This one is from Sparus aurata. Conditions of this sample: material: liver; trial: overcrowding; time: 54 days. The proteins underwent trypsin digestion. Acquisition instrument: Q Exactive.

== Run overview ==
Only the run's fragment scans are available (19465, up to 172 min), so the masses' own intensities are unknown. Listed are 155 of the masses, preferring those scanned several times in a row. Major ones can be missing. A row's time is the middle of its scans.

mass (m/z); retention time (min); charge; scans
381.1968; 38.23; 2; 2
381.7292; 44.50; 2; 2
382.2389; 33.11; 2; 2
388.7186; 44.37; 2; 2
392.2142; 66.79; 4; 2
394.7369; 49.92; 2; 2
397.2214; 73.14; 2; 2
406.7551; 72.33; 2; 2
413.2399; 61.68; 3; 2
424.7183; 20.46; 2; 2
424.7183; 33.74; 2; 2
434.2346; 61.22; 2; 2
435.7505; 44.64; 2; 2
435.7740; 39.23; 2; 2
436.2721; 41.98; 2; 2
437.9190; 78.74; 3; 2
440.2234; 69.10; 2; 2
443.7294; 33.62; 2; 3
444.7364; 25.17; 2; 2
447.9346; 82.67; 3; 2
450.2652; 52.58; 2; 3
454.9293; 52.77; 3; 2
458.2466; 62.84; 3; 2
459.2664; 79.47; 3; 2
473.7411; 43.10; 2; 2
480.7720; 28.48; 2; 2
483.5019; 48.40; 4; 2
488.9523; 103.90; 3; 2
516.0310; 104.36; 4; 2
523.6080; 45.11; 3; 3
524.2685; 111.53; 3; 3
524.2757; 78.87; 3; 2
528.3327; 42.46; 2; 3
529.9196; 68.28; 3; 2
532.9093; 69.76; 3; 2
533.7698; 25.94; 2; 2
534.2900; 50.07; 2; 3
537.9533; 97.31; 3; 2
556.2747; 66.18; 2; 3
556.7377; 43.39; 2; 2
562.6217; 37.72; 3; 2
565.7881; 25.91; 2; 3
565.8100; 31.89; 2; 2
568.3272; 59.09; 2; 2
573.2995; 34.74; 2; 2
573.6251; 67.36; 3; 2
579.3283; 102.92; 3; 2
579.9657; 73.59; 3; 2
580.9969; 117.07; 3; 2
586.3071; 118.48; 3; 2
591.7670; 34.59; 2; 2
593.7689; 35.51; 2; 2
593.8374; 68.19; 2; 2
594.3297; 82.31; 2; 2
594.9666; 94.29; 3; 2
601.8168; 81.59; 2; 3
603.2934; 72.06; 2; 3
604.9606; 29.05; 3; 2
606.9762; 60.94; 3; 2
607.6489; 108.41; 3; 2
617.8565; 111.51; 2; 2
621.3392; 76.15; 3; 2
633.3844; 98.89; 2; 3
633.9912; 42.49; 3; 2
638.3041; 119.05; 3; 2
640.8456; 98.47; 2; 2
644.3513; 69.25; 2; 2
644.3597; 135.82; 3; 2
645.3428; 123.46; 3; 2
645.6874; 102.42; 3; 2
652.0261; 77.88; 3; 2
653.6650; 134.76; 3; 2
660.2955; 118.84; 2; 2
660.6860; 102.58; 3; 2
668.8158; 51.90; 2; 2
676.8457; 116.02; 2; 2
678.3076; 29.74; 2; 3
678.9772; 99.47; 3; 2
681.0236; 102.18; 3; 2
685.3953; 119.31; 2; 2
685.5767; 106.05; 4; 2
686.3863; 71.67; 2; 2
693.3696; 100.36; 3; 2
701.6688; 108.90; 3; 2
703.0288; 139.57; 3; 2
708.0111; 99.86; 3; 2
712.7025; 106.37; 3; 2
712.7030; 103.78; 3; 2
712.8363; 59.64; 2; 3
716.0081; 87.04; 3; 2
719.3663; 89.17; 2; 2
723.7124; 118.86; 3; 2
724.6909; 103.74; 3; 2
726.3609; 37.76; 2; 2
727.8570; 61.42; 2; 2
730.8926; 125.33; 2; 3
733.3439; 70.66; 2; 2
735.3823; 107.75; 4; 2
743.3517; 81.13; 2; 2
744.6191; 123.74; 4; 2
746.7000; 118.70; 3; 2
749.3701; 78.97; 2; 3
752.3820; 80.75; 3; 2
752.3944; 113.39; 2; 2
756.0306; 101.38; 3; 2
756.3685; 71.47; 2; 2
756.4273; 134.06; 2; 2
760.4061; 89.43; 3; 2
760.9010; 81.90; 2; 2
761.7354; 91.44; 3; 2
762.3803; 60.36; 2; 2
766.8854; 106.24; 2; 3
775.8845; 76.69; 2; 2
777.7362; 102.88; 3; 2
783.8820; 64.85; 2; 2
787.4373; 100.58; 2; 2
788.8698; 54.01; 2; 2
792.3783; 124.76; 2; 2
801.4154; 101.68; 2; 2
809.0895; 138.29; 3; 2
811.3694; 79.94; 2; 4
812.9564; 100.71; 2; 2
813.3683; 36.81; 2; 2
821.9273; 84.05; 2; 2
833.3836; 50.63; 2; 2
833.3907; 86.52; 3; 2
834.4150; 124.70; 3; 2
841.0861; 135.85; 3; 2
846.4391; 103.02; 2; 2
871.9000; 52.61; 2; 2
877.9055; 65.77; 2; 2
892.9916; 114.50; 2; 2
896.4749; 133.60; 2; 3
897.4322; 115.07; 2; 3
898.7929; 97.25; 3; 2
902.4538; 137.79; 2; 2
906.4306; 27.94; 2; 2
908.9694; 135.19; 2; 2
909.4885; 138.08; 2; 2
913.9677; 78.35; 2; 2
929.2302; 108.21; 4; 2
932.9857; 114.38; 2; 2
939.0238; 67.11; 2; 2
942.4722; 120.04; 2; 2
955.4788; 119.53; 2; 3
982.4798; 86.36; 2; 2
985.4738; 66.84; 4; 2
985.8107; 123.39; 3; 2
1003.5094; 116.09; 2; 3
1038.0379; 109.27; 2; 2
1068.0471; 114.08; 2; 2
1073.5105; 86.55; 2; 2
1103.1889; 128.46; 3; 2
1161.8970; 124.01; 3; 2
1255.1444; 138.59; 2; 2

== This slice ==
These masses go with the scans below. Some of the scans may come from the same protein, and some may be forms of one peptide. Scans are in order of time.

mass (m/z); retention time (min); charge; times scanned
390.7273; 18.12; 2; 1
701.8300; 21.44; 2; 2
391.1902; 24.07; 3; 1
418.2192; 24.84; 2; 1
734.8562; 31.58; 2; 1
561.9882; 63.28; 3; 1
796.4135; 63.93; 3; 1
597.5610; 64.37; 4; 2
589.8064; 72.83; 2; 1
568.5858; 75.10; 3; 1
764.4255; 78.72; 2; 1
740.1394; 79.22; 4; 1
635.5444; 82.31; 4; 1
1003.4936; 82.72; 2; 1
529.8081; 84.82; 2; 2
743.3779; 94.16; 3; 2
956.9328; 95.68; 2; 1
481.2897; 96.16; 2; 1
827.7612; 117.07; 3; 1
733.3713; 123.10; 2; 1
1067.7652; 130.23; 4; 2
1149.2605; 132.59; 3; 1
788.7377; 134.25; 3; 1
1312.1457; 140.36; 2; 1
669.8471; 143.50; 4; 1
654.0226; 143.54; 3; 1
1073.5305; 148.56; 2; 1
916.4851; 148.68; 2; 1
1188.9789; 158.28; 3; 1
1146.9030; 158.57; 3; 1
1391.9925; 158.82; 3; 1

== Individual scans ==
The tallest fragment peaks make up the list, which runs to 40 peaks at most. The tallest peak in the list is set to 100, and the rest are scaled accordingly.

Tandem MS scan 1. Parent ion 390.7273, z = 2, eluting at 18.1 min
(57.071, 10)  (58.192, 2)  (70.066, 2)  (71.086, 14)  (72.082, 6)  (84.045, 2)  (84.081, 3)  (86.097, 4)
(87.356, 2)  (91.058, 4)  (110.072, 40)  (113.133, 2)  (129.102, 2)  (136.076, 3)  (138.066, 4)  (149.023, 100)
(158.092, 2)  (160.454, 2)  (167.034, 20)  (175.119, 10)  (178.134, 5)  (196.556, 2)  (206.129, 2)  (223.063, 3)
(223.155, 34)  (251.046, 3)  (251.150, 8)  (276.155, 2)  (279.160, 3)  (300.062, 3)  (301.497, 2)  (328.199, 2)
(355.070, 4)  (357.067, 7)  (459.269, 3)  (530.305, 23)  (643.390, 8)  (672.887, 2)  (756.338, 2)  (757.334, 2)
Fragment annotation: V immonium (72.082), L/I immonium (86.097), H immonium (110.072), y1-NH3 (158.092), y1 (175.119), a2 (223.155), b2 (251.150), y3-NH3 (328.199), y4 (459.269), y5 (530.305), y6 (643.390)
ID: HIANAVR
Reliability: favoured, 75%
Next best: none
Protein: Transketolase (TKTL2, A0A671UQV0), if the peptide is right

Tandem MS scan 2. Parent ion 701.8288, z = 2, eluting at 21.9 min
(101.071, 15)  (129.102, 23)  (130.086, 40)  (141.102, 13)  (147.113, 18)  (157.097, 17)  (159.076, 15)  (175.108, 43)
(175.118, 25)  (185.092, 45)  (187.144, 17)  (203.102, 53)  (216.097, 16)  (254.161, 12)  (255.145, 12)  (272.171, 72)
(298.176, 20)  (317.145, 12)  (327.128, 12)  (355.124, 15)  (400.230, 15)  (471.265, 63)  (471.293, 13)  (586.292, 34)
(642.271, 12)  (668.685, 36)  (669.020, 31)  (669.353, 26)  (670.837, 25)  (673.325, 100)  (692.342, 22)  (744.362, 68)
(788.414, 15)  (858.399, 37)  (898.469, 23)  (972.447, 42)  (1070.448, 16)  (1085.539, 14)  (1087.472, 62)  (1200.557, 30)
Fragment annotation: Q immonium (101.071), int. AS (159.076), a2 (175.108), y1 (175.118), b2-H2O (185.092), b2 (203.102), y2-H2O (254.161), y2-NH3 (255.145), y2 (272.171), b3-H2O (298.176), y3 (400.230), y4 (471.265), y5 (586.292), b6-NH3 (642.271), y6 (673.325), y7 (744.362), y8 (858.399), y9 (972.447), y10-NH3 (1070.448), y10 (1087.472), y11 (1200.557)
ID: TTLDNNASDAQPR
Reliability: secure, 99%
Next best: none
Protein: KN motif and ankyrin repeat domains 1a (KANK1, A0A671WN51)
Probably mixed in: QSTPAEETSPQVK (2+, m/z 701.35): y1 (147.113), b2 (216.097), b3 (317.145), y4 (471.293), y7 (788.414), y10 (1085.539)

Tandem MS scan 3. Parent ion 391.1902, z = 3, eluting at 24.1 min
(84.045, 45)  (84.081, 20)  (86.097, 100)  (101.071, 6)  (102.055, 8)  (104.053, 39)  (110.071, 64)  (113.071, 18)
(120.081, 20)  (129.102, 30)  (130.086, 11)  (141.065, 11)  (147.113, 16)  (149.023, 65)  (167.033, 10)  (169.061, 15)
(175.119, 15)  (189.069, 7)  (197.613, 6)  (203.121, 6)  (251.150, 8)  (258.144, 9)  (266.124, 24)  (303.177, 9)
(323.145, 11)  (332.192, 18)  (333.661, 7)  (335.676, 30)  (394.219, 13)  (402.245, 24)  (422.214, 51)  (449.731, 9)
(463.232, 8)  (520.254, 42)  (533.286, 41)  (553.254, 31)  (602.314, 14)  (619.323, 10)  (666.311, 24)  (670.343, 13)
Fragment annotation: E-H2O immonium (84.045), L/I immonium (86.097), Q immonium (101.071), a1 (102.055), M immonium (104.053), H immonium (110.071), b2-H2O (169.061), y1 (175.119), int. LH (251.150), y2 (303.177), y5++ (335.676), y3 (402.245), y7++ (449.731), y4 (533.286), y5 (670.343)
ID: EGSDLHMVQR
Reliability: secure, 99%
Next best: none
Protein: DnaJ homolog subfamily A member 2 (DNAJA2, A0A671VM37)

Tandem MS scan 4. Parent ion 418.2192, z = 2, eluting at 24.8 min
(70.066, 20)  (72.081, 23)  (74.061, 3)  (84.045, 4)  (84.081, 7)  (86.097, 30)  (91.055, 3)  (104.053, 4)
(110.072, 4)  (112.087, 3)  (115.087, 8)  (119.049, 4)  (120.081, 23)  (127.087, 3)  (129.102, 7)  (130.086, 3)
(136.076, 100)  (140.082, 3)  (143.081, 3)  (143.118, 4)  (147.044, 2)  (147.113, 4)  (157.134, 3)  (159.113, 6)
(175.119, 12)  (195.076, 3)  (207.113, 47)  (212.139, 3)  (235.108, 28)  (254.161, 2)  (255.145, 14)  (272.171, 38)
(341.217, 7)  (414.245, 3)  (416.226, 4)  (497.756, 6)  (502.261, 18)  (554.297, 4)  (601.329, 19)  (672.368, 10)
Fragment annotation: P immonium (70.066), V immonium (72.081), T immonium (74.061), E-H2O immonium (84.045), R-NH3 immonium (112.087), Y immonium (136.076), y1 (175.119), a2 (207.113), b2 (235.108), y2-H2O (254.161), y2-NH3 (255.145), y2 (272.171), y4 (502.261), y5 (601.329), y6 (672.368)
ID: YAVTEPR
Reliability: secure, 98%
Next best: none
Protein: Cytochrome c oxidase subunit 6C (COX6c1, A0A0F6MX81)

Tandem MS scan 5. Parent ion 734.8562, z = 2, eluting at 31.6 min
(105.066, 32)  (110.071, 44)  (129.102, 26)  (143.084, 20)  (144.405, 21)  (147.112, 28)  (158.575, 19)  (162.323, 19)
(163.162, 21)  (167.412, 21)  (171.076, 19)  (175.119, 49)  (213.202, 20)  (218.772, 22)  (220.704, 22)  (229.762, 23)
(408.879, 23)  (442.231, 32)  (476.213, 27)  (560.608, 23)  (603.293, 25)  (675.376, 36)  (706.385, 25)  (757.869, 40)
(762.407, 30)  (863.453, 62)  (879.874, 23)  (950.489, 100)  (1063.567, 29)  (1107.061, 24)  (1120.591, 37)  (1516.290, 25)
Fragment annotation: y1 (175.119), y6 (675.376), y7 (762.407), y8 (863.453), y9 (950.489), y10 (1063.567), y11 (1120.591)
ID: SC[+57.0215]TGLSTSTVATQR
Reliability: secure, 98%
Next best: none
Protein: Pleckstrin homology domain containing, family A member 7a (PLEKHA7, A0A671YFQ1)

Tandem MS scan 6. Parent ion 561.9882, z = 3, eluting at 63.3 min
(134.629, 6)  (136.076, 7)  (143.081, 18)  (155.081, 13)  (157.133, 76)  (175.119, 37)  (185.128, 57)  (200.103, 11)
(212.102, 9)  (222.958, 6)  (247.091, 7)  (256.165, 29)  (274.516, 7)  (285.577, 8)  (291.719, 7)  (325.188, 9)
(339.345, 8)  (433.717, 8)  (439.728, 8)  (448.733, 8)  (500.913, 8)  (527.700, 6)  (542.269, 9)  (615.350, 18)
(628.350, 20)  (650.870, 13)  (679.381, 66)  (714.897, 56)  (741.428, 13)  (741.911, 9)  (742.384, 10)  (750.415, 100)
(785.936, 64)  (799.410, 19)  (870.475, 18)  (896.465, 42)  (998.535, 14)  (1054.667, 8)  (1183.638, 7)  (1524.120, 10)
Fragment annotation: int. AA (143.081), a2 (157.133), y1 (175.119), b2 (185.128), int. AAG (200.103), b3 (256.165), y10++ (615.350), y5-NH3 (628.350), y11++ (650.870), y12++ (679.381), y13++ (714.897), y6-NH3 (741.428), y14-NH3++ (741.911), y14++ (750.415), y15++ (785.936), y7-NH3 (870.475), y8-NH3 (998.535)
ID: LAAAGATIQELNTVRR
Reliability: probable, 90%
Next best: none
Protein: Glycerate kinase (GLYCTK, A0A671W8V3)

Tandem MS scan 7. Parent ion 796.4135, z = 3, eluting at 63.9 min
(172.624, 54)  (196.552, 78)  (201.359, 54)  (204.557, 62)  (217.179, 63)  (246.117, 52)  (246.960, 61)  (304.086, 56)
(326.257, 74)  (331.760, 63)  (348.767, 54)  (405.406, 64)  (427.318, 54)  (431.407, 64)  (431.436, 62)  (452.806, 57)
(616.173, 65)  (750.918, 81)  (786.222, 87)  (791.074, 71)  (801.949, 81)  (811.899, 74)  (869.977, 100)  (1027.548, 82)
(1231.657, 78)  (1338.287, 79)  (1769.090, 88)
Fragment annotation: y13++ (750.918), y15++ (869.977), y18++ (1027.548), y11 (1231.657)
ID: AFDSDIHTLRPHPGQIEVAQR
Reliability: uncertain, 60%
Next best: none
Protein: Histidine ammonia-lyase (HAL, A0A671U271), if the peptide is right

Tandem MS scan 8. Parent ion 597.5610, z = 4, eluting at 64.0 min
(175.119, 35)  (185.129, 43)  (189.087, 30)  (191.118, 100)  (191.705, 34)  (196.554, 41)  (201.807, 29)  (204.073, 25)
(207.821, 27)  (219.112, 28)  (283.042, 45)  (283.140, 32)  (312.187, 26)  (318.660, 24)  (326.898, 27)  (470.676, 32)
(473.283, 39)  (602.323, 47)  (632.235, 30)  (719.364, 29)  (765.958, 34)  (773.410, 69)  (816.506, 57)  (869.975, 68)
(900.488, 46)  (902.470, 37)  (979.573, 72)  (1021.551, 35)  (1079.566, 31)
Fragment annotation: y1 (175.119), a2 (191.118), b2 (219.112), int. PGQ (283.140), y4 (473.283), y5 (602.323), y15++ (869.975), y8 (900.488)
ID: AFDSDIHTLRPHPGQIEVAQR
Reliability: probable, 90%
Next best: none
Protein: Histidine ammonia-lyase (HAL, A0A671U271)

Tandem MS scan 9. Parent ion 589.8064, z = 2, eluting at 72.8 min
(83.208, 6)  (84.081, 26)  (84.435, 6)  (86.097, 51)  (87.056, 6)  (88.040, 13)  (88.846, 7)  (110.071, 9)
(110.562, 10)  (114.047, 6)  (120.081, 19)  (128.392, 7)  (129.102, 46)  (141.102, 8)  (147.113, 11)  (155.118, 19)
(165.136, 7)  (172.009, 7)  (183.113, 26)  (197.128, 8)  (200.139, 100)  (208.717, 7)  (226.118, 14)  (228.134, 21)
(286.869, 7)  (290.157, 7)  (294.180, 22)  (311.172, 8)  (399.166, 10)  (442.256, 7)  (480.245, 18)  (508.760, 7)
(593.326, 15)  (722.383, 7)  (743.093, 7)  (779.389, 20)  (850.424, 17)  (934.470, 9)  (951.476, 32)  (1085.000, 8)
Fragment annotation: K-NH3 immonium (84.081), L/I immonium (86.097), a1 (87.056), F immonium (120.081), y1-H2O (129.102), y1 (147.113), a2 (200.139), b2 (228.134), y2 (294.180), b3-H2O (311.172), y4 (480.245), y5 (593.326), y7 (779.389), y8 (850.424), y9 (951.476)
ID: NLTAGELGEFK
Reliability: secure, 99%
Next best: none
Protein: PYD and CARD domain containing (LOC115567534, A0A671Y486)

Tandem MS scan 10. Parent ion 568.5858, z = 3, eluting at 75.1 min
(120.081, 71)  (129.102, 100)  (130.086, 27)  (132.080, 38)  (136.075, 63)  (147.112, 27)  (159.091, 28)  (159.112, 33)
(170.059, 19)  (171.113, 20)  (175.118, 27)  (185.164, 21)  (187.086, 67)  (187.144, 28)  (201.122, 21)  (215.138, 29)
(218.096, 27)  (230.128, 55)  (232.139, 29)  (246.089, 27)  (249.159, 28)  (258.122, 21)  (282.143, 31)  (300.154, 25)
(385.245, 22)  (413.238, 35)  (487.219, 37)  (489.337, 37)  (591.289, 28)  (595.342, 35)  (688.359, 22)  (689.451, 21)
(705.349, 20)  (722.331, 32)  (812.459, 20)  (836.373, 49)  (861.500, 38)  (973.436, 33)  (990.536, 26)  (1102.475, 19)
Fragment annotation: W immonium (159.091), y1 (175.118), a2 (230.128), y2 (232.139), b2 (258.122), y8++ (487.219), y5 (591.289), y6 (722.331), y7 (836.373), y8 (973.436), y9 (1102.475)
ID: AWNMVEHNMMVEGR
Reliability: secure, 98%
Next best: none
Protein: malate synthase (ugl, A0A671VCU3)

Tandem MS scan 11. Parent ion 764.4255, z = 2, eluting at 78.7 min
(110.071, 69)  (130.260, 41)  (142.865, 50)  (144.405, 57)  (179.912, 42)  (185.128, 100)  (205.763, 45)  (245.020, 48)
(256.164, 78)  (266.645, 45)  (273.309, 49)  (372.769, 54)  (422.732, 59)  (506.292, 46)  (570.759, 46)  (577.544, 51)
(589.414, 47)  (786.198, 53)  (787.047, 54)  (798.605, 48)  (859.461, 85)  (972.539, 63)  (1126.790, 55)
Fragment annotation: b2 (185.128), b3 (256.164), y7 (859.461), y8 (972.539)
ID: LAAAGATIQELNTVR
Reliability: probable, 90%
Next best: none
Protein: Glycerate kinase (GLYCTK, A0A671W8V3)

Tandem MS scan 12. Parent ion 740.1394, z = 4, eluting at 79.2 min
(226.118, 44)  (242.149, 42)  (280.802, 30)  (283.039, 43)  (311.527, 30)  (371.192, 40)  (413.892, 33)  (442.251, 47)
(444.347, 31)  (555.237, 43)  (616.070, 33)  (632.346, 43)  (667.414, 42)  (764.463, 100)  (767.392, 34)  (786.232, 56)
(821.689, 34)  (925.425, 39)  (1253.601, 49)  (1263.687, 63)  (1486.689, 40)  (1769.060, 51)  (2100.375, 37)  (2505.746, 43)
Fragment annotation: b3 (242.149), b4 (371.192), int. PQEEA (555.237), y11++ (632.346), y6 (667.414), y7 (764.463), b9 (925.425), y11 (1263.687)
ID: AVAEPQEEAIVSEEIVPHHQPPPQVVK
Reliability: uncertain, 60%
Next best: none
Protein: Uncharacterized protein (A0A671V834), if the peptide is right

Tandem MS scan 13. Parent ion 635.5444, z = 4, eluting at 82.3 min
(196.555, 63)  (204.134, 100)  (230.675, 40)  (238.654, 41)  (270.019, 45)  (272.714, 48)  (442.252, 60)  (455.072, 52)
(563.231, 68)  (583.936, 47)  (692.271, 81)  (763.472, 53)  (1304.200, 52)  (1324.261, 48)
Fragment annotation: y2 (204.134), y5 (563.231), y6 (692.271)
ID: KVDFDEGELLEKDDTLEDDEGK
Reliability: uncertain, 60%
Next best: none
Protein: Eukaryotic translation initiation factor 2 subunit 2 (EIF2S2, A0A671VTR2), if the peptide is right

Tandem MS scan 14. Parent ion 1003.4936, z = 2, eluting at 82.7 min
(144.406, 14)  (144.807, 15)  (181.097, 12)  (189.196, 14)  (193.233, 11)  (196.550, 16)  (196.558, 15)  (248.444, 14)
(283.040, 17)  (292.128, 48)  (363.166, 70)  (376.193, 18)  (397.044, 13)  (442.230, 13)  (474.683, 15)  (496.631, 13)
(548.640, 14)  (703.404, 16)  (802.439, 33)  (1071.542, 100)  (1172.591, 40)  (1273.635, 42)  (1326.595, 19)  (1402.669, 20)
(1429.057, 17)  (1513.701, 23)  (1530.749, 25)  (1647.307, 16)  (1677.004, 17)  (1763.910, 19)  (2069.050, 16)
Fragment annotation: b2 (292.128), b3 (363.166), y4 (376.193), int. AIQE (442.230), y8 (802.439), y11 (1071.542), y12 (1172.591), y13 (1273.635), y14 (1402.669), y15-NH3 (1513.701), y15 (1530.749)
ID: YQAIQETTPGDLELAGGSR
Reliability: secure, 99%
Next best: none
Protein: Lysophosphatidylcholine acyltransferase 2 (LPCAT2, J7HDA8)

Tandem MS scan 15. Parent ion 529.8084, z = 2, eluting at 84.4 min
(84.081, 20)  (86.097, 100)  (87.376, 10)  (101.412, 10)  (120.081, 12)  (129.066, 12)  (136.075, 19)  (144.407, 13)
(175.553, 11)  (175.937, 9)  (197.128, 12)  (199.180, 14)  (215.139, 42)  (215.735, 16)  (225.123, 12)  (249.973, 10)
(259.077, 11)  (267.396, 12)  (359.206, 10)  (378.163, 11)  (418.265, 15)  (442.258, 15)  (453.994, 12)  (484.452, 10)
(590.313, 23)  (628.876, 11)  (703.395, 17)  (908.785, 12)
Fragment annotation: K-NH3 immonium (84.081), L/I immonium (86.097), a2 (215.139), b2-H2O (225.123), y4 (418.265), y6 (590.313), y7 (703.395)
ID: EILLGDLGTK
Reliability: probable, 90%
Next best: none
Protein: Cofilin 1 (CFL1, A0A671TTS1)

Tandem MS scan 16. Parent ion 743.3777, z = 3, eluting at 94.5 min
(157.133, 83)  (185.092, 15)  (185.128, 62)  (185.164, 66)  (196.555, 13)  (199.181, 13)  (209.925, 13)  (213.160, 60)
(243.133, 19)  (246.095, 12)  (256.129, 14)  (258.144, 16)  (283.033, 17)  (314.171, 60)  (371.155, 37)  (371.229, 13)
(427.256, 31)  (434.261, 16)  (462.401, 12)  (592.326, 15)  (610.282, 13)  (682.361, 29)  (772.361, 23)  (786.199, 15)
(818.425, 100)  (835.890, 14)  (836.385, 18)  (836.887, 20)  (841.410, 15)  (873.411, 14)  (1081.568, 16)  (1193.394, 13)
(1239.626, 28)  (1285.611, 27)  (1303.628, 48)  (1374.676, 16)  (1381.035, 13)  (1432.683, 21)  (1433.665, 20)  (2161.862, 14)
Fragment annotation: a2 (157.133), b2 (185.128), int. IE (243.133), b3 (314.171), b4 (427.256), y4 (434.261), y6 (592.326), y14-NH3++ (772.361), y8 (818.425), y15-H2O++ (835.890), y15-NH3++ (836.385), y15-NH3++ M+1 (836.887), y12 (1285.611), y13 (1432.683)
ID: AIELLQQFSDQHPESASSIK
Reliability: probable, 90%
Next best: none
Protein: Signal recognition particle subunit SRP72 (SRP72, A0A671UWD8)

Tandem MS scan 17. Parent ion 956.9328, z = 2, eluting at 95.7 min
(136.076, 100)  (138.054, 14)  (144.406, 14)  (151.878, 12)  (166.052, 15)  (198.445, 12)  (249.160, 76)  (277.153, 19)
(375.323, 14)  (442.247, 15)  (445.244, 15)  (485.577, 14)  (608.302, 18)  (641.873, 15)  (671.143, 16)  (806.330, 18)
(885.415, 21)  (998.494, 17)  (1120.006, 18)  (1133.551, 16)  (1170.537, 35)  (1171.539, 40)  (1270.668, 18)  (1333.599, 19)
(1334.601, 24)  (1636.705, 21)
Fragment annotation: Y immonium (136.076), a2 (249.160), b2 (277.153), y5 (608.302), y7 (885.415), y8 (998.494), y10 (1170.537), y10 M+1 (1171.539), y11 (1333.599), y11 M+1 (1334.601), y14 (1636.705)
ID: IYSDTYGDINYNEFAK
Reliability: probable, 90%
Next best: none
Protein: 116 kDa U5 small nuclear ribonucleoprotein component (EFTUD2, A0A671W2B2)

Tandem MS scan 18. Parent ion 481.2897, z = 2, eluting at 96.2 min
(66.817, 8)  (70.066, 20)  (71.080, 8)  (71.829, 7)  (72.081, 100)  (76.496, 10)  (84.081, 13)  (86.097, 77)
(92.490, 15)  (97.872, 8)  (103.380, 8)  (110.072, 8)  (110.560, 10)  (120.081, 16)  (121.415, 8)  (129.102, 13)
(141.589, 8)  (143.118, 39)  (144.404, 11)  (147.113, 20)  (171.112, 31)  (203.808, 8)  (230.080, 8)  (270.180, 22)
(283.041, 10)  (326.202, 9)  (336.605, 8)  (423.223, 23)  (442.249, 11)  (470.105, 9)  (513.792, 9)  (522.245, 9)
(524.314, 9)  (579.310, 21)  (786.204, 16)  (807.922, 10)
Fragment annotation: V immonium (72.081), K-NH3 immonium (84.081), L/I immonium (86.097), F immonium (120.081), y1-H2O (129.102), a2 (143.118), y1 (147.113), b2 (171.112), b3 (270.180), y3 (423.223), y5 (579.310)
ID: GLVLGVFEK
Reliability: secure, 98%
Next best: none
Protein: Cytosol aminopeptidase (LAP3, A0A671YJU8)

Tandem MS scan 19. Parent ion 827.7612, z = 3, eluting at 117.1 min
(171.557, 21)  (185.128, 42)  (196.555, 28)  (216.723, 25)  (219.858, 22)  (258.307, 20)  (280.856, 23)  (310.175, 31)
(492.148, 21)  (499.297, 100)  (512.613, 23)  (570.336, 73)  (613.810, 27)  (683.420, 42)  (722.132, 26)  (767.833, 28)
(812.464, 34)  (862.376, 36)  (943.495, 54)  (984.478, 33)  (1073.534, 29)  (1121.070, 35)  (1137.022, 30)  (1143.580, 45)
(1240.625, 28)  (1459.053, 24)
Fragment annotation: y4 (499.297), y5 (570.336), y6 (683.420), y7 (812.464), y8 (943.495), y10 (1143.580)
ID: LQEANARLEAELAEMELAPVQR
Reliability: probable, 90%
Next best: none
Protein: LLGL scribble cell polarity complex component 2 (LLGL2, A0A671VEN7)

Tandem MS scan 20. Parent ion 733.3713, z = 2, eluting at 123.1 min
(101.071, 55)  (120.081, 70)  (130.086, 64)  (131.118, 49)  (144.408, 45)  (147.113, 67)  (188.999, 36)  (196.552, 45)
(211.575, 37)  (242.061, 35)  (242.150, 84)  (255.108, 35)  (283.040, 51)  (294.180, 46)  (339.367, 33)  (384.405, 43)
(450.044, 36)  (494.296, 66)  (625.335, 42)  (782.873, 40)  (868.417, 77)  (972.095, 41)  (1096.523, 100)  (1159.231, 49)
Fragment annotation: a2 (101.071), F immonium (120.081), y1-NH3 (130.086), y1 (147.113), b3 (242.150), y2 (294.180), y4 (494.296), y5 (625.335), y7 (868.417), y9 (1096.523)
ID: GALQDIDQMSLFK
Reliability: secure, 99%
Next best: none
Protein: 2-hydroxyacyl-CoA lyase 2 (ILVBL, A0A671VCM6)

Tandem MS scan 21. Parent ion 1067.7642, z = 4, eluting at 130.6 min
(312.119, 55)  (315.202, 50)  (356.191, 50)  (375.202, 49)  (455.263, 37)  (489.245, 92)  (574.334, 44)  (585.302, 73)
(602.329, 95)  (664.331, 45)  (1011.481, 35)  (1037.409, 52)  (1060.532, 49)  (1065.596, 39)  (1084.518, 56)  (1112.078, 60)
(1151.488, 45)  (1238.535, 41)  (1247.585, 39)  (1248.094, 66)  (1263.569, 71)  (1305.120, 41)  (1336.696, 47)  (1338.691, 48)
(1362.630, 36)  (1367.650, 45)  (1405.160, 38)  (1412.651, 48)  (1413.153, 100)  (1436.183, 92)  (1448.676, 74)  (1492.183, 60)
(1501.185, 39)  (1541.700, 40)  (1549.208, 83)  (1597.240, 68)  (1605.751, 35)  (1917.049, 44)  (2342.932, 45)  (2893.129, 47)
Fragment annotation: y3 (315.202), int. QNI (356.191), b3 (375.202), int. VQNI (455.263), b4 (489.245), a5 (574.334), b5-NH3 (585.302), b5 (602.329), y6 (664.331), y23++ (1247.585), y23++ M+1 (1248.094), y12 (1263.569), y26++ (1412.651), y26++ M+1 (1413.153)
ID: FVQNIINTEINSATDNPMVFAERGETISGGNFHGEYPAK
Reliability: uncertain, 60%
Next best: none
Protein: Histidine ammonia-lyase (HAL, A0A671U271), if the peptide is right

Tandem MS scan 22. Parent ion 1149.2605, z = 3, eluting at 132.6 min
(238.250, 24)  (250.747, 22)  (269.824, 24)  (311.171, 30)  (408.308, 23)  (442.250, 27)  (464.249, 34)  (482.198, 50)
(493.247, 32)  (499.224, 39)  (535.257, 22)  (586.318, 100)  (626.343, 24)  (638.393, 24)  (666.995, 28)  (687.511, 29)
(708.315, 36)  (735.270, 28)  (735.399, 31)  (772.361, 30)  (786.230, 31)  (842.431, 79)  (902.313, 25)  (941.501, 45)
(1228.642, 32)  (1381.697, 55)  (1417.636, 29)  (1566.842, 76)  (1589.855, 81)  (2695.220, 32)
Fragment annotation: int. PNV (311.171), b6-NH3 (482.198), b6 (499.224), y5 (586.318), y14++ (735.399), y8 (842.431), y9 (941.501), y12 (1228.642), y15 (1566.842)
ID: NANAGAPPGAAYQSPLGLSAAPQLSSLVGAQPNVEK
Reliability: uncertain, 60%
Next best: none
Protein: 2-oxoglutarate dehydrogenase complex component E1 (OGDH, A0A671TLQ0), if the peptide is right

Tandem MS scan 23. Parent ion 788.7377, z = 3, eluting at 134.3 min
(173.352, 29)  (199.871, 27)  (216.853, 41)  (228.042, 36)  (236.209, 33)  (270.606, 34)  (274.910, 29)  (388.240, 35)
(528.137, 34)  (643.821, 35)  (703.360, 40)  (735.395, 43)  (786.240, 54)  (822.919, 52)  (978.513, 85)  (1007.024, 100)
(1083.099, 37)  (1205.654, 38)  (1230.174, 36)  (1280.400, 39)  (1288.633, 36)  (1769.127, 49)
Fragment annotation: nothing assigned
ID: not identified

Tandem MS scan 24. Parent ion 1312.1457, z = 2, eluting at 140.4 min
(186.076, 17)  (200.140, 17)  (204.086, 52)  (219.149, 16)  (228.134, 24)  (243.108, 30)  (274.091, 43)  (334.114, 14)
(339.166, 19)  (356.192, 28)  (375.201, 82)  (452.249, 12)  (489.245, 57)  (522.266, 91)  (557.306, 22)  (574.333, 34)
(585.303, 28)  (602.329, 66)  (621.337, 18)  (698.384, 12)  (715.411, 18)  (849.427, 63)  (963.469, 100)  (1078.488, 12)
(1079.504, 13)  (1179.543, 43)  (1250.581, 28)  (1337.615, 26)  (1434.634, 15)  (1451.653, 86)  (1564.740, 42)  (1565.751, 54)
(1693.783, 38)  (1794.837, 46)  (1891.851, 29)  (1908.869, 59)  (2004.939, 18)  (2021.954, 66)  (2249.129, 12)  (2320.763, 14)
Fragment annotation: int. VQ-CO (200.140), a2 (219.149), int. VQ (228.134), int. QN (243.108), int. QNI (356.192), b3 (375.201), b4 (489.245), y4 (522.266), a5 (574.333), b5-NH3 (585.303), b5 (602.329), y5 (621.337), b6-NH3 (698.384), b6 (715.411), y7 (849.427), y8 (963.469), y9 (1078.488), y10 (1179.543), y11 (1250.581), y12 (1337.615), y13-NH3 (1434.634), y13 (1451.653), y14 (1564.740), y14 M+1 (1565.751), y15 (1693.783), y16 (1794.837), y17-NH3 (1891.851), y17 (1908.869), y18-NH3 (2004.939), y18 (2021.954)
ID: FVQNIINTEINSATDNPMVFAER
Reliability: secure, 99%
Next best: none
Protein: Histidine ammonia-lyase (HAL, A0A671U271)

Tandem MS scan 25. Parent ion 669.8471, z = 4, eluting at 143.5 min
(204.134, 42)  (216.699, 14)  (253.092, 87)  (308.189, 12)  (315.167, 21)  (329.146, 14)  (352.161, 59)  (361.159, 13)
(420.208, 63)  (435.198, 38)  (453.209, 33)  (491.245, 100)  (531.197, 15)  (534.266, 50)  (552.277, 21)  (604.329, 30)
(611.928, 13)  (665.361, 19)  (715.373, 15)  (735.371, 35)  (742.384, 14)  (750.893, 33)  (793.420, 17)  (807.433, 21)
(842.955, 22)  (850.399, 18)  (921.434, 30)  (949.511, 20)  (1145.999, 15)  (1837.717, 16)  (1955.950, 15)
Fragment annotation: y2 (204.134), b2 (253.092), y3-H2O (315.167), int. AAAD (329.146), b3 (352.161), y4 (420.208), b4-H2O (435.198), b4 (453.209), y5 (491.245), b5-H2O (534.266), b5 (552.277), y6 (604.329), b6 (665.361), b14++ (715.373), y7 (735.371), b15++ (750.893), b8 (793.420), b16++ (807.433), b17++ (842.955), y8 (850.399), y9 (921.434), b10 (949.511)
ID: DHVTVIGAGVTLHEALAAADMLASEGK
Reliability: secure, 99%
Next best: none
Protein: Transketolase (TKTL2, A0A671UQV0)

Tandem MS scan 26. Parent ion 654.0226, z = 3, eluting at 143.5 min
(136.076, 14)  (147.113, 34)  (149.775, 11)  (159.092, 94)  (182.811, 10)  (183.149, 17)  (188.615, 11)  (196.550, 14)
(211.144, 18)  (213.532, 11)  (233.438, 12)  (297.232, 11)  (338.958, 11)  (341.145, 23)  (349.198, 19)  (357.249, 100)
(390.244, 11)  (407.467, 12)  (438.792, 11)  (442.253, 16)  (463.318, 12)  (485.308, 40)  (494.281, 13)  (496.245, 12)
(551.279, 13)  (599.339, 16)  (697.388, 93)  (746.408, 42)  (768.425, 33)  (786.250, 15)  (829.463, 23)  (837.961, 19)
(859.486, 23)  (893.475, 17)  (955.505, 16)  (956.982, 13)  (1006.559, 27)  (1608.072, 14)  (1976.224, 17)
Fragment annotation: y1 (147.113), W immonium (159.092), int. PL-CO (183.149), int. PL (211.144), int. APDG (341.145), y7++ (349.198), y3 (357.249), y5 (485.308), int. PDGAPL (551.279), b5 (599.339), y7 (697.388), b6 (746.408), y8 (768.425), b7 (859.486), b8 (1006.559)
ID: KEDLIFIFWAPDGAPLK
Reliability: secure, 99%
Next best: none
Protein: Cofilin 1 (CFL1, A0A671TTS1)

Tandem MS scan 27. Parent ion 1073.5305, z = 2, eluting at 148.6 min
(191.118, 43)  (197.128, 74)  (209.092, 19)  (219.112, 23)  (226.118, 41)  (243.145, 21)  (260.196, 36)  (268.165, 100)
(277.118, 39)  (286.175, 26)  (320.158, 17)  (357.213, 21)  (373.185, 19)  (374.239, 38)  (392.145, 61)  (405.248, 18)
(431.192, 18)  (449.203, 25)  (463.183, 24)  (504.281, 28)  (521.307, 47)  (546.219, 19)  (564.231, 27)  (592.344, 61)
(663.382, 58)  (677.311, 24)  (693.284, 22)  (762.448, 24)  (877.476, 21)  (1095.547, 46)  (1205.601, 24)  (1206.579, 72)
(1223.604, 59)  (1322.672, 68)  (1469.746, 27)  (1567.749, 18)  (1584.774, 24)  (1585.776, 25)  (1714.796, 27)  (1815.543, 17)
Fragment annotation: int. AF-CO (191.118), b2-H2O (197.128), int. AF (219.112), int. NK (243.145), y2 (260.196), b3-H2O (268.165), int. FE (277.118), b3 (286.175), int. TAF (320.158), y3-NH3 (357.213), y3 (374.239), int. FED (392.145), int. TAFE (449.203), int. AFED (463.183), y4-NH3 (504.281), y4 (521.307), y5 (592.344), y6 (663.382), b6 (677.311), y7 (762.448), y8 (877.476), y10 (1095.547), y11-H2O (1205.601), y11-NH3 (1206.579), y11 (1223.604), y12 (1322.672), y13 (1469.746), y14-NH3 (1567.749), y14 (1584.774), y14 M+1 (1585.776)
ID: ITAFEDFVQSMDVAAFNKI
Reliability: secure, 99%
Next best: none
Protein: Elongation factor 1-beta (EEF1B2, A0A671YXD7)

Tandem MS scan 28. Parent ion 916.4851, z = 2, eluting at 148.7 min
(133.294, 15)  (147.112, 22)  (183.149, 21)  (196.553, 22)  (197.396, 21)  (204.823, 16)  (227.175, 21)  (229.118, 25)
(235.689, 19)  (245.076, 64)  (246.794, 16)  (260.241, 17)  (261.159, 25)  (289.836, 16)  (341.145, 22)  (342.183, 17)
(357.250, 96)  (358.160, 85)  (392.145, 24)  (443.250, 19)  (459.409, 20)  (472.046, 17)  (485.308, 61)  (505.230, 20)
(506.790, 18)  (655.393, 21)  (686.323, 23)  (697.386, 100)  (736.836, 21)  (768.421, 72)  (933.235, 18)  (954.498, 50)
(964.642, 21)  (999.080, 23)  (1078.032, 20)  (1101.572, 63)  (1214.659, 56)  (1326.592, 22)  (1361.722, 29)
Relative to scan 26, the neutral mass is about 128.09 Da lighter. Recurring here: that scan's y1, y3, y5, y7 and y8.
Fragment annotation: y1 (147.112), int. LI (227.175), int. DL (229.118), b2 (245.076), int. IF (261.159), int. APDG (341.145), y3 (357.250), b3 (358.160), y5 (485.308), y7 (697.386), y8 (768.421), y9 (954.498), y10 (1101.572), y11 (1214.659), y12 (1361.722)
ID: EDLIFIFWAPDGAPLK
Reliability: secure, 99%
Next best: none
Protein: Cofilin 1 (CFL1, A0A671TTS1)

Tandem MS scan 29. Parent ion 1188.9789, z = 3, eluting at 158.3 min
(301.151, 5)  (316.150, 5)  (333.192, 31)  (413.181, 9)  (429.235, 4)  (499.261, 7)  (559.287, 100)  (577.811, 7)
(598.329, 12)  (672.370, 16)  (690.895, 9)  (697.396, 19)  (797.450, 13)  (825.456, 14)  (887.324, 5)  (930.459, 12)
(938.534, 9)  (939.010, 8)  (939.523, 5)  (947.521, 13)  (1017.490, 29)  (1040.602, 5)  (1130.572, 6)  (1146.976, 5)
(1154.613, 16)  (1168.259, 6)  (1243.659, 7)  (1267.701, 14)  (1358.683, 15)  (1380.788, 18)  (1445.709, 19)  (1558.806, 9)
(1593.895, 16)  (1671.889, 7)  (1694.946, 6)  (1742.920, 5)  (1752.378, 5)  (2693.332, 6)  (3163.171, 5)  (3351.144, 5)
Fragment annotation: int. TQA (301.151), int. LSD (316.150), y2 (333.192), int. PEW (413.181), int. LLSD (429.235), b4 (499.261), y4 (559.287), b10++ (577.811), b5 (598.329), y5 (672.370), b12++ (690.895), b6 (697.396), b14++ (797.450), b7 (825.456), y7 (930.459), b8 (938.534), b17-NH3++ (939.010), b17++ (947.521), y8 (1017.490), y9 (1130.572), b10 (1154.613), y10 (1243.659), b11 (1267.701), y11 (1358.683), b12 (1380.788), y12 (1445.709), y13 (1558.806), b14 (1593.895), y14 (1671.889), b15 (1694.946), y15 (1742.920)
ID: RQDVVVQLTDLLNVTQALLSDLISEELPEWK
Reliability: secure, 99%
Next best: none
Protein: Signal transducer and activator of transcription (STAT1, A0A671XHP9)

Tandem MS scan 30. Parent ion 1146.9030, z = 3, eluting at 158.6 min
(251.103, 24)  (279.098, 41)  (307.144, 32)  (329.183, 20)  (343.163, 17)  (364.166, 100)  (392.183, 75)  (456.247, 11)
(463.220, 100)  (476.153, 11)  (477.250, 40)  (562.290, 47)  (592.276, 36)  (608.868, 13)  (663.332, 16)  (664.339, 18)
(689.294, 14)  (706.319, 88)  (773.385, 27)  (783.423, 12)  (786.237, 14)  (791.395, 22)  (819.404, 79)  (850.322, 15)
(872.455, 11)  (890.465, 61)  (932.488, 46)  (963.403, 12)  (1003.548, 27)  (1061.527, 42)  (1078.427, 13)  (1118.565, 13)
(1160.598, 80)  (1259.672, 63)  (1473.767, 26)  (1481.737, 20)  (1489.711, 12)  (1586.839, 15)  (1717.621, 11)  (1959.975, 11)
Fragment annotation: a2 (251.103), b2 (279.098), y2 (307.144), int. VTQ (329.183), int. LND (343.163), y3 (364.166), b3 (392.183), int. QVID (456.247), b4 (463.220), y4 (477.250), b5 (562.290), y5 (592.276), b6 (663.332), y6-NH3 (689.294), y6 (706.319), b7-H2O (773.385), b7 (791.395), y7 (819.404), b8-H2O (872.455), b8 (890.465), y8 (932.488), b9 (1003.548), y9 (1061.527), b10 (1118.565), y10 (1160.598), y11 (1259.672), y13 (1473.767), y14 (1586.839)
ID: DYLAVTQVIDTNFGDEALDVVVELLNDIGC[+57.0215]K
Reliability: secure, 99%
Next best: none
Protein: PYD and CARD domain containing (LOC115567534, A0A671Y486)

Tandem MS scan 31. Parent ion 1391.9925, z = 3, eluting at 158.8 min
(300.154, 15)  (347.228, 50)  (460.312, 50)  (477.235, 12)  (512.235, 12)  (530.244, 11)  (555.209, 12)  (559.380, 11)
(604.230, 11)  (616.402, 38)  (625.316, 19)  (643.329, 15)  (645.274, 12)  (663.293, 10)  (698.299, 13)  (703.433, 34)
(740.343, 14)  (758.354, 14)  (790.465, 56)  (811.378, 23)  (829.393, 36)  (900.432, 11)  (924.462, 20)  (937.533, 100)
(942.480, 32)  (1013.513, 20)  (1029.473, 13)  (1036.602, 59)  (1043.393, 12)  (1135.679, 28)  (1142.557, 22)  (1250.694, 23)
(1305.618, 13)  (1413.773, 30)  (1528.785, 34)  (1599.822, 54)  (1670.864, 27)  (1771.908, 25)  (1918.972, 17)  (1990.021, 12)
Fragment annotation: b3 (300.154), y3 (347.228), y4 (460.312), int. LAEY (477.235), b5-H2O (512.235), b5 (530.244), int. YFED (555.209), y5 (559.380), y6 (616.402), b6-H2O (625.316), b6 (643.329), y7 (703.433), b7-H2O (740.343), b7 (758.354), y8 (790.465), b8-H2O (811.378), b8 (829.393), b9-H2O (924.462), y9 (937.533), b9 (942.480), b10 (1013.513), y10 (1036.602), y11 (1135.679), b11 (1142.557), y12 (1250.694), b12 (1305.618), y14 (1528.785), y15 (1599.822), y16 (1670.864), y17 (1771.908), y18 (1918.972), y19 (1990.021)
ID: LADETLDALAEYFEDLMDEAFTAADYDVVFSSGVLTVK
Reliability: secure, 99%
Next best: none
Protein: Frataxin, mitochondrial (FXN, A0A671VJA1)

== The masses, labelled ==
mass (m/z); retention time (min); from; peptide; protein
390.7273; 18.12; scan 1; HIANAVR (uncertain); TKTL2, if the peptide is right
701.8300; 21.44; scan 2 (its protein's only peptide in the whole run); TTLDNNASDAQPR; KANK1 (rests on one peptide)
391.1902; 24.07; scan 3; EGSDLHMVQR; DNAJA2
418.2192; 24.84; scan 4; YAVTEPR; COX6c1
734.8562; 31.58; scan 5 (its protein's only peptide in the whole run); SC[+57.0215]TGLSTSTVATQR; PLEKHA7 (rests on one peptide)
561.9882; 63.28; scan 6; LAAAGATIQELNTVRR; GLYCTK
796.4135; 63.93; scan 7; AFDSDIHTLRPHPGQIEVAQR (uncertain); HAL, if the peptide is right
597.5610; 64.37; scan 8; AFDSDIHTLRPHPGQIEVAQR; HAL
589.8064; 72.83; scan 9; NLTAGELGEFK; PYD and CARD domain containing (A0A671Y486)
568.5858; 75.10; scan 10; AWNMVEHNMMVEGR; ugl
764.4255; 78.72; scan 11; LAAAGATIQELNTVR; GLYCTK
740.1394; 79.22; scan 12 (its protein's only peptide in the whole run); AVAEPQEEAIVSEEIVPHHQPPPQVVK (uncertain); Uncharacterized protein (A0A671V834), if the peptide is right (rests on one peptide)
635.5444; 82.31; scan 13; KVDFDEGELLEKDDTLEDDEGK (uncertain); EIF2S2, if the peptide is right
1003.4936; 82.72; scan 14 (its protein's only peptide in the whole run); YQAIQETTPGDLELAGGSR; LPCAT2 (rests on one peptide)
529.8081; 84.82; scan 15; EILLGDLGTK; CFL1
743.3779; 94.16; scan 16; AIELLQQFSDQHPESASSIK; SRP72
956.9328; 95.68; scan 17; IYSDTYGDINYNEFAK; EFTUD2
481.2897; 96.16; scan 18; GLVLGVFEK; LAP3
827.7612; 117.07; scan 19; LQEANARLEAELAEMELAPVQR; LLGL2
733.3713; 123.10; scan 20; GALQDIDQMSLFK; ILVBL
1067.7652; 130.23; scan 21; FVQNIINTEINSATDNPMVFAERGETISGGNFHGEYPAK (uncertain); HAL, if the peptide is right
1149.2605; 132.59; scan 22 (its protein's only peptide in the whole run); NANAGAPPGAAYQSPLGLSAAPQLSSLVGAQPNVEK (uncertain); OGDH, if the peptide is right (rests on one peptide)
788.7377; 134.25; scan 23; unassigned; -
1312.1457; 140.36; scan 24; FVQNIINTEINSATDNPMVFAER; HAL
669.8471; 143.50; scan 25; DHVTVIGAGVTLHEALAAADMLASEGK; TKTL2
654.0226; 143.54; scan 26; KEDLIFIFWAPDGAPLK; CFL1
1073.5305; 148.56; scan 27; ITAFEDFVQSMDVAAFNKI; EEF1B2
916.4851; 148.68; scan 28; EDLIFIFWAPDGAPLK; CFL1
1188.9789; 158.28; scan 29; RQDVVVQLTDLLNVTQALLSDLISEELPEWK; STAT1
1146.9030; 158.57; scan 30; DYLAVTQVIDTNFGDEALDVVVELLNDIGC[+57.0215]K; PYD and CARD domain containing (A0A671Y486)
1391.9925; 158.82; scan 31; LADETLDALAEYFEDLMDEAFTAADYDVVFSSGVLTVK; FXN

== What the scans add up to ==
- Scans 6 and 11: 2 peptides of Glycerate kinase (GLYCTK, A0A671W8V3). These scans cover residues 197-212 of its 524 residues.
- Scans 8 and 24: 2 peptides of Histidine ammonia-lyase (HAL, A0A671U271). These scans cover residues 377-397 and 443-465 of its 684 residues. Scans 7 and 21 may belong here too.
- Scans 9 and 30: 2 peptides of PYD and CARD domain containing (LOC115567534, A0A671Y486). These scans cover residues 16-26 and 44-74 of its 196 residues.
- Scans 15, 26 and 28: 3 peptides of Cofilin 1 (CFL1, A0A671TTS1). These scans cover residues 109-118 and 151-167 of its 221 residues.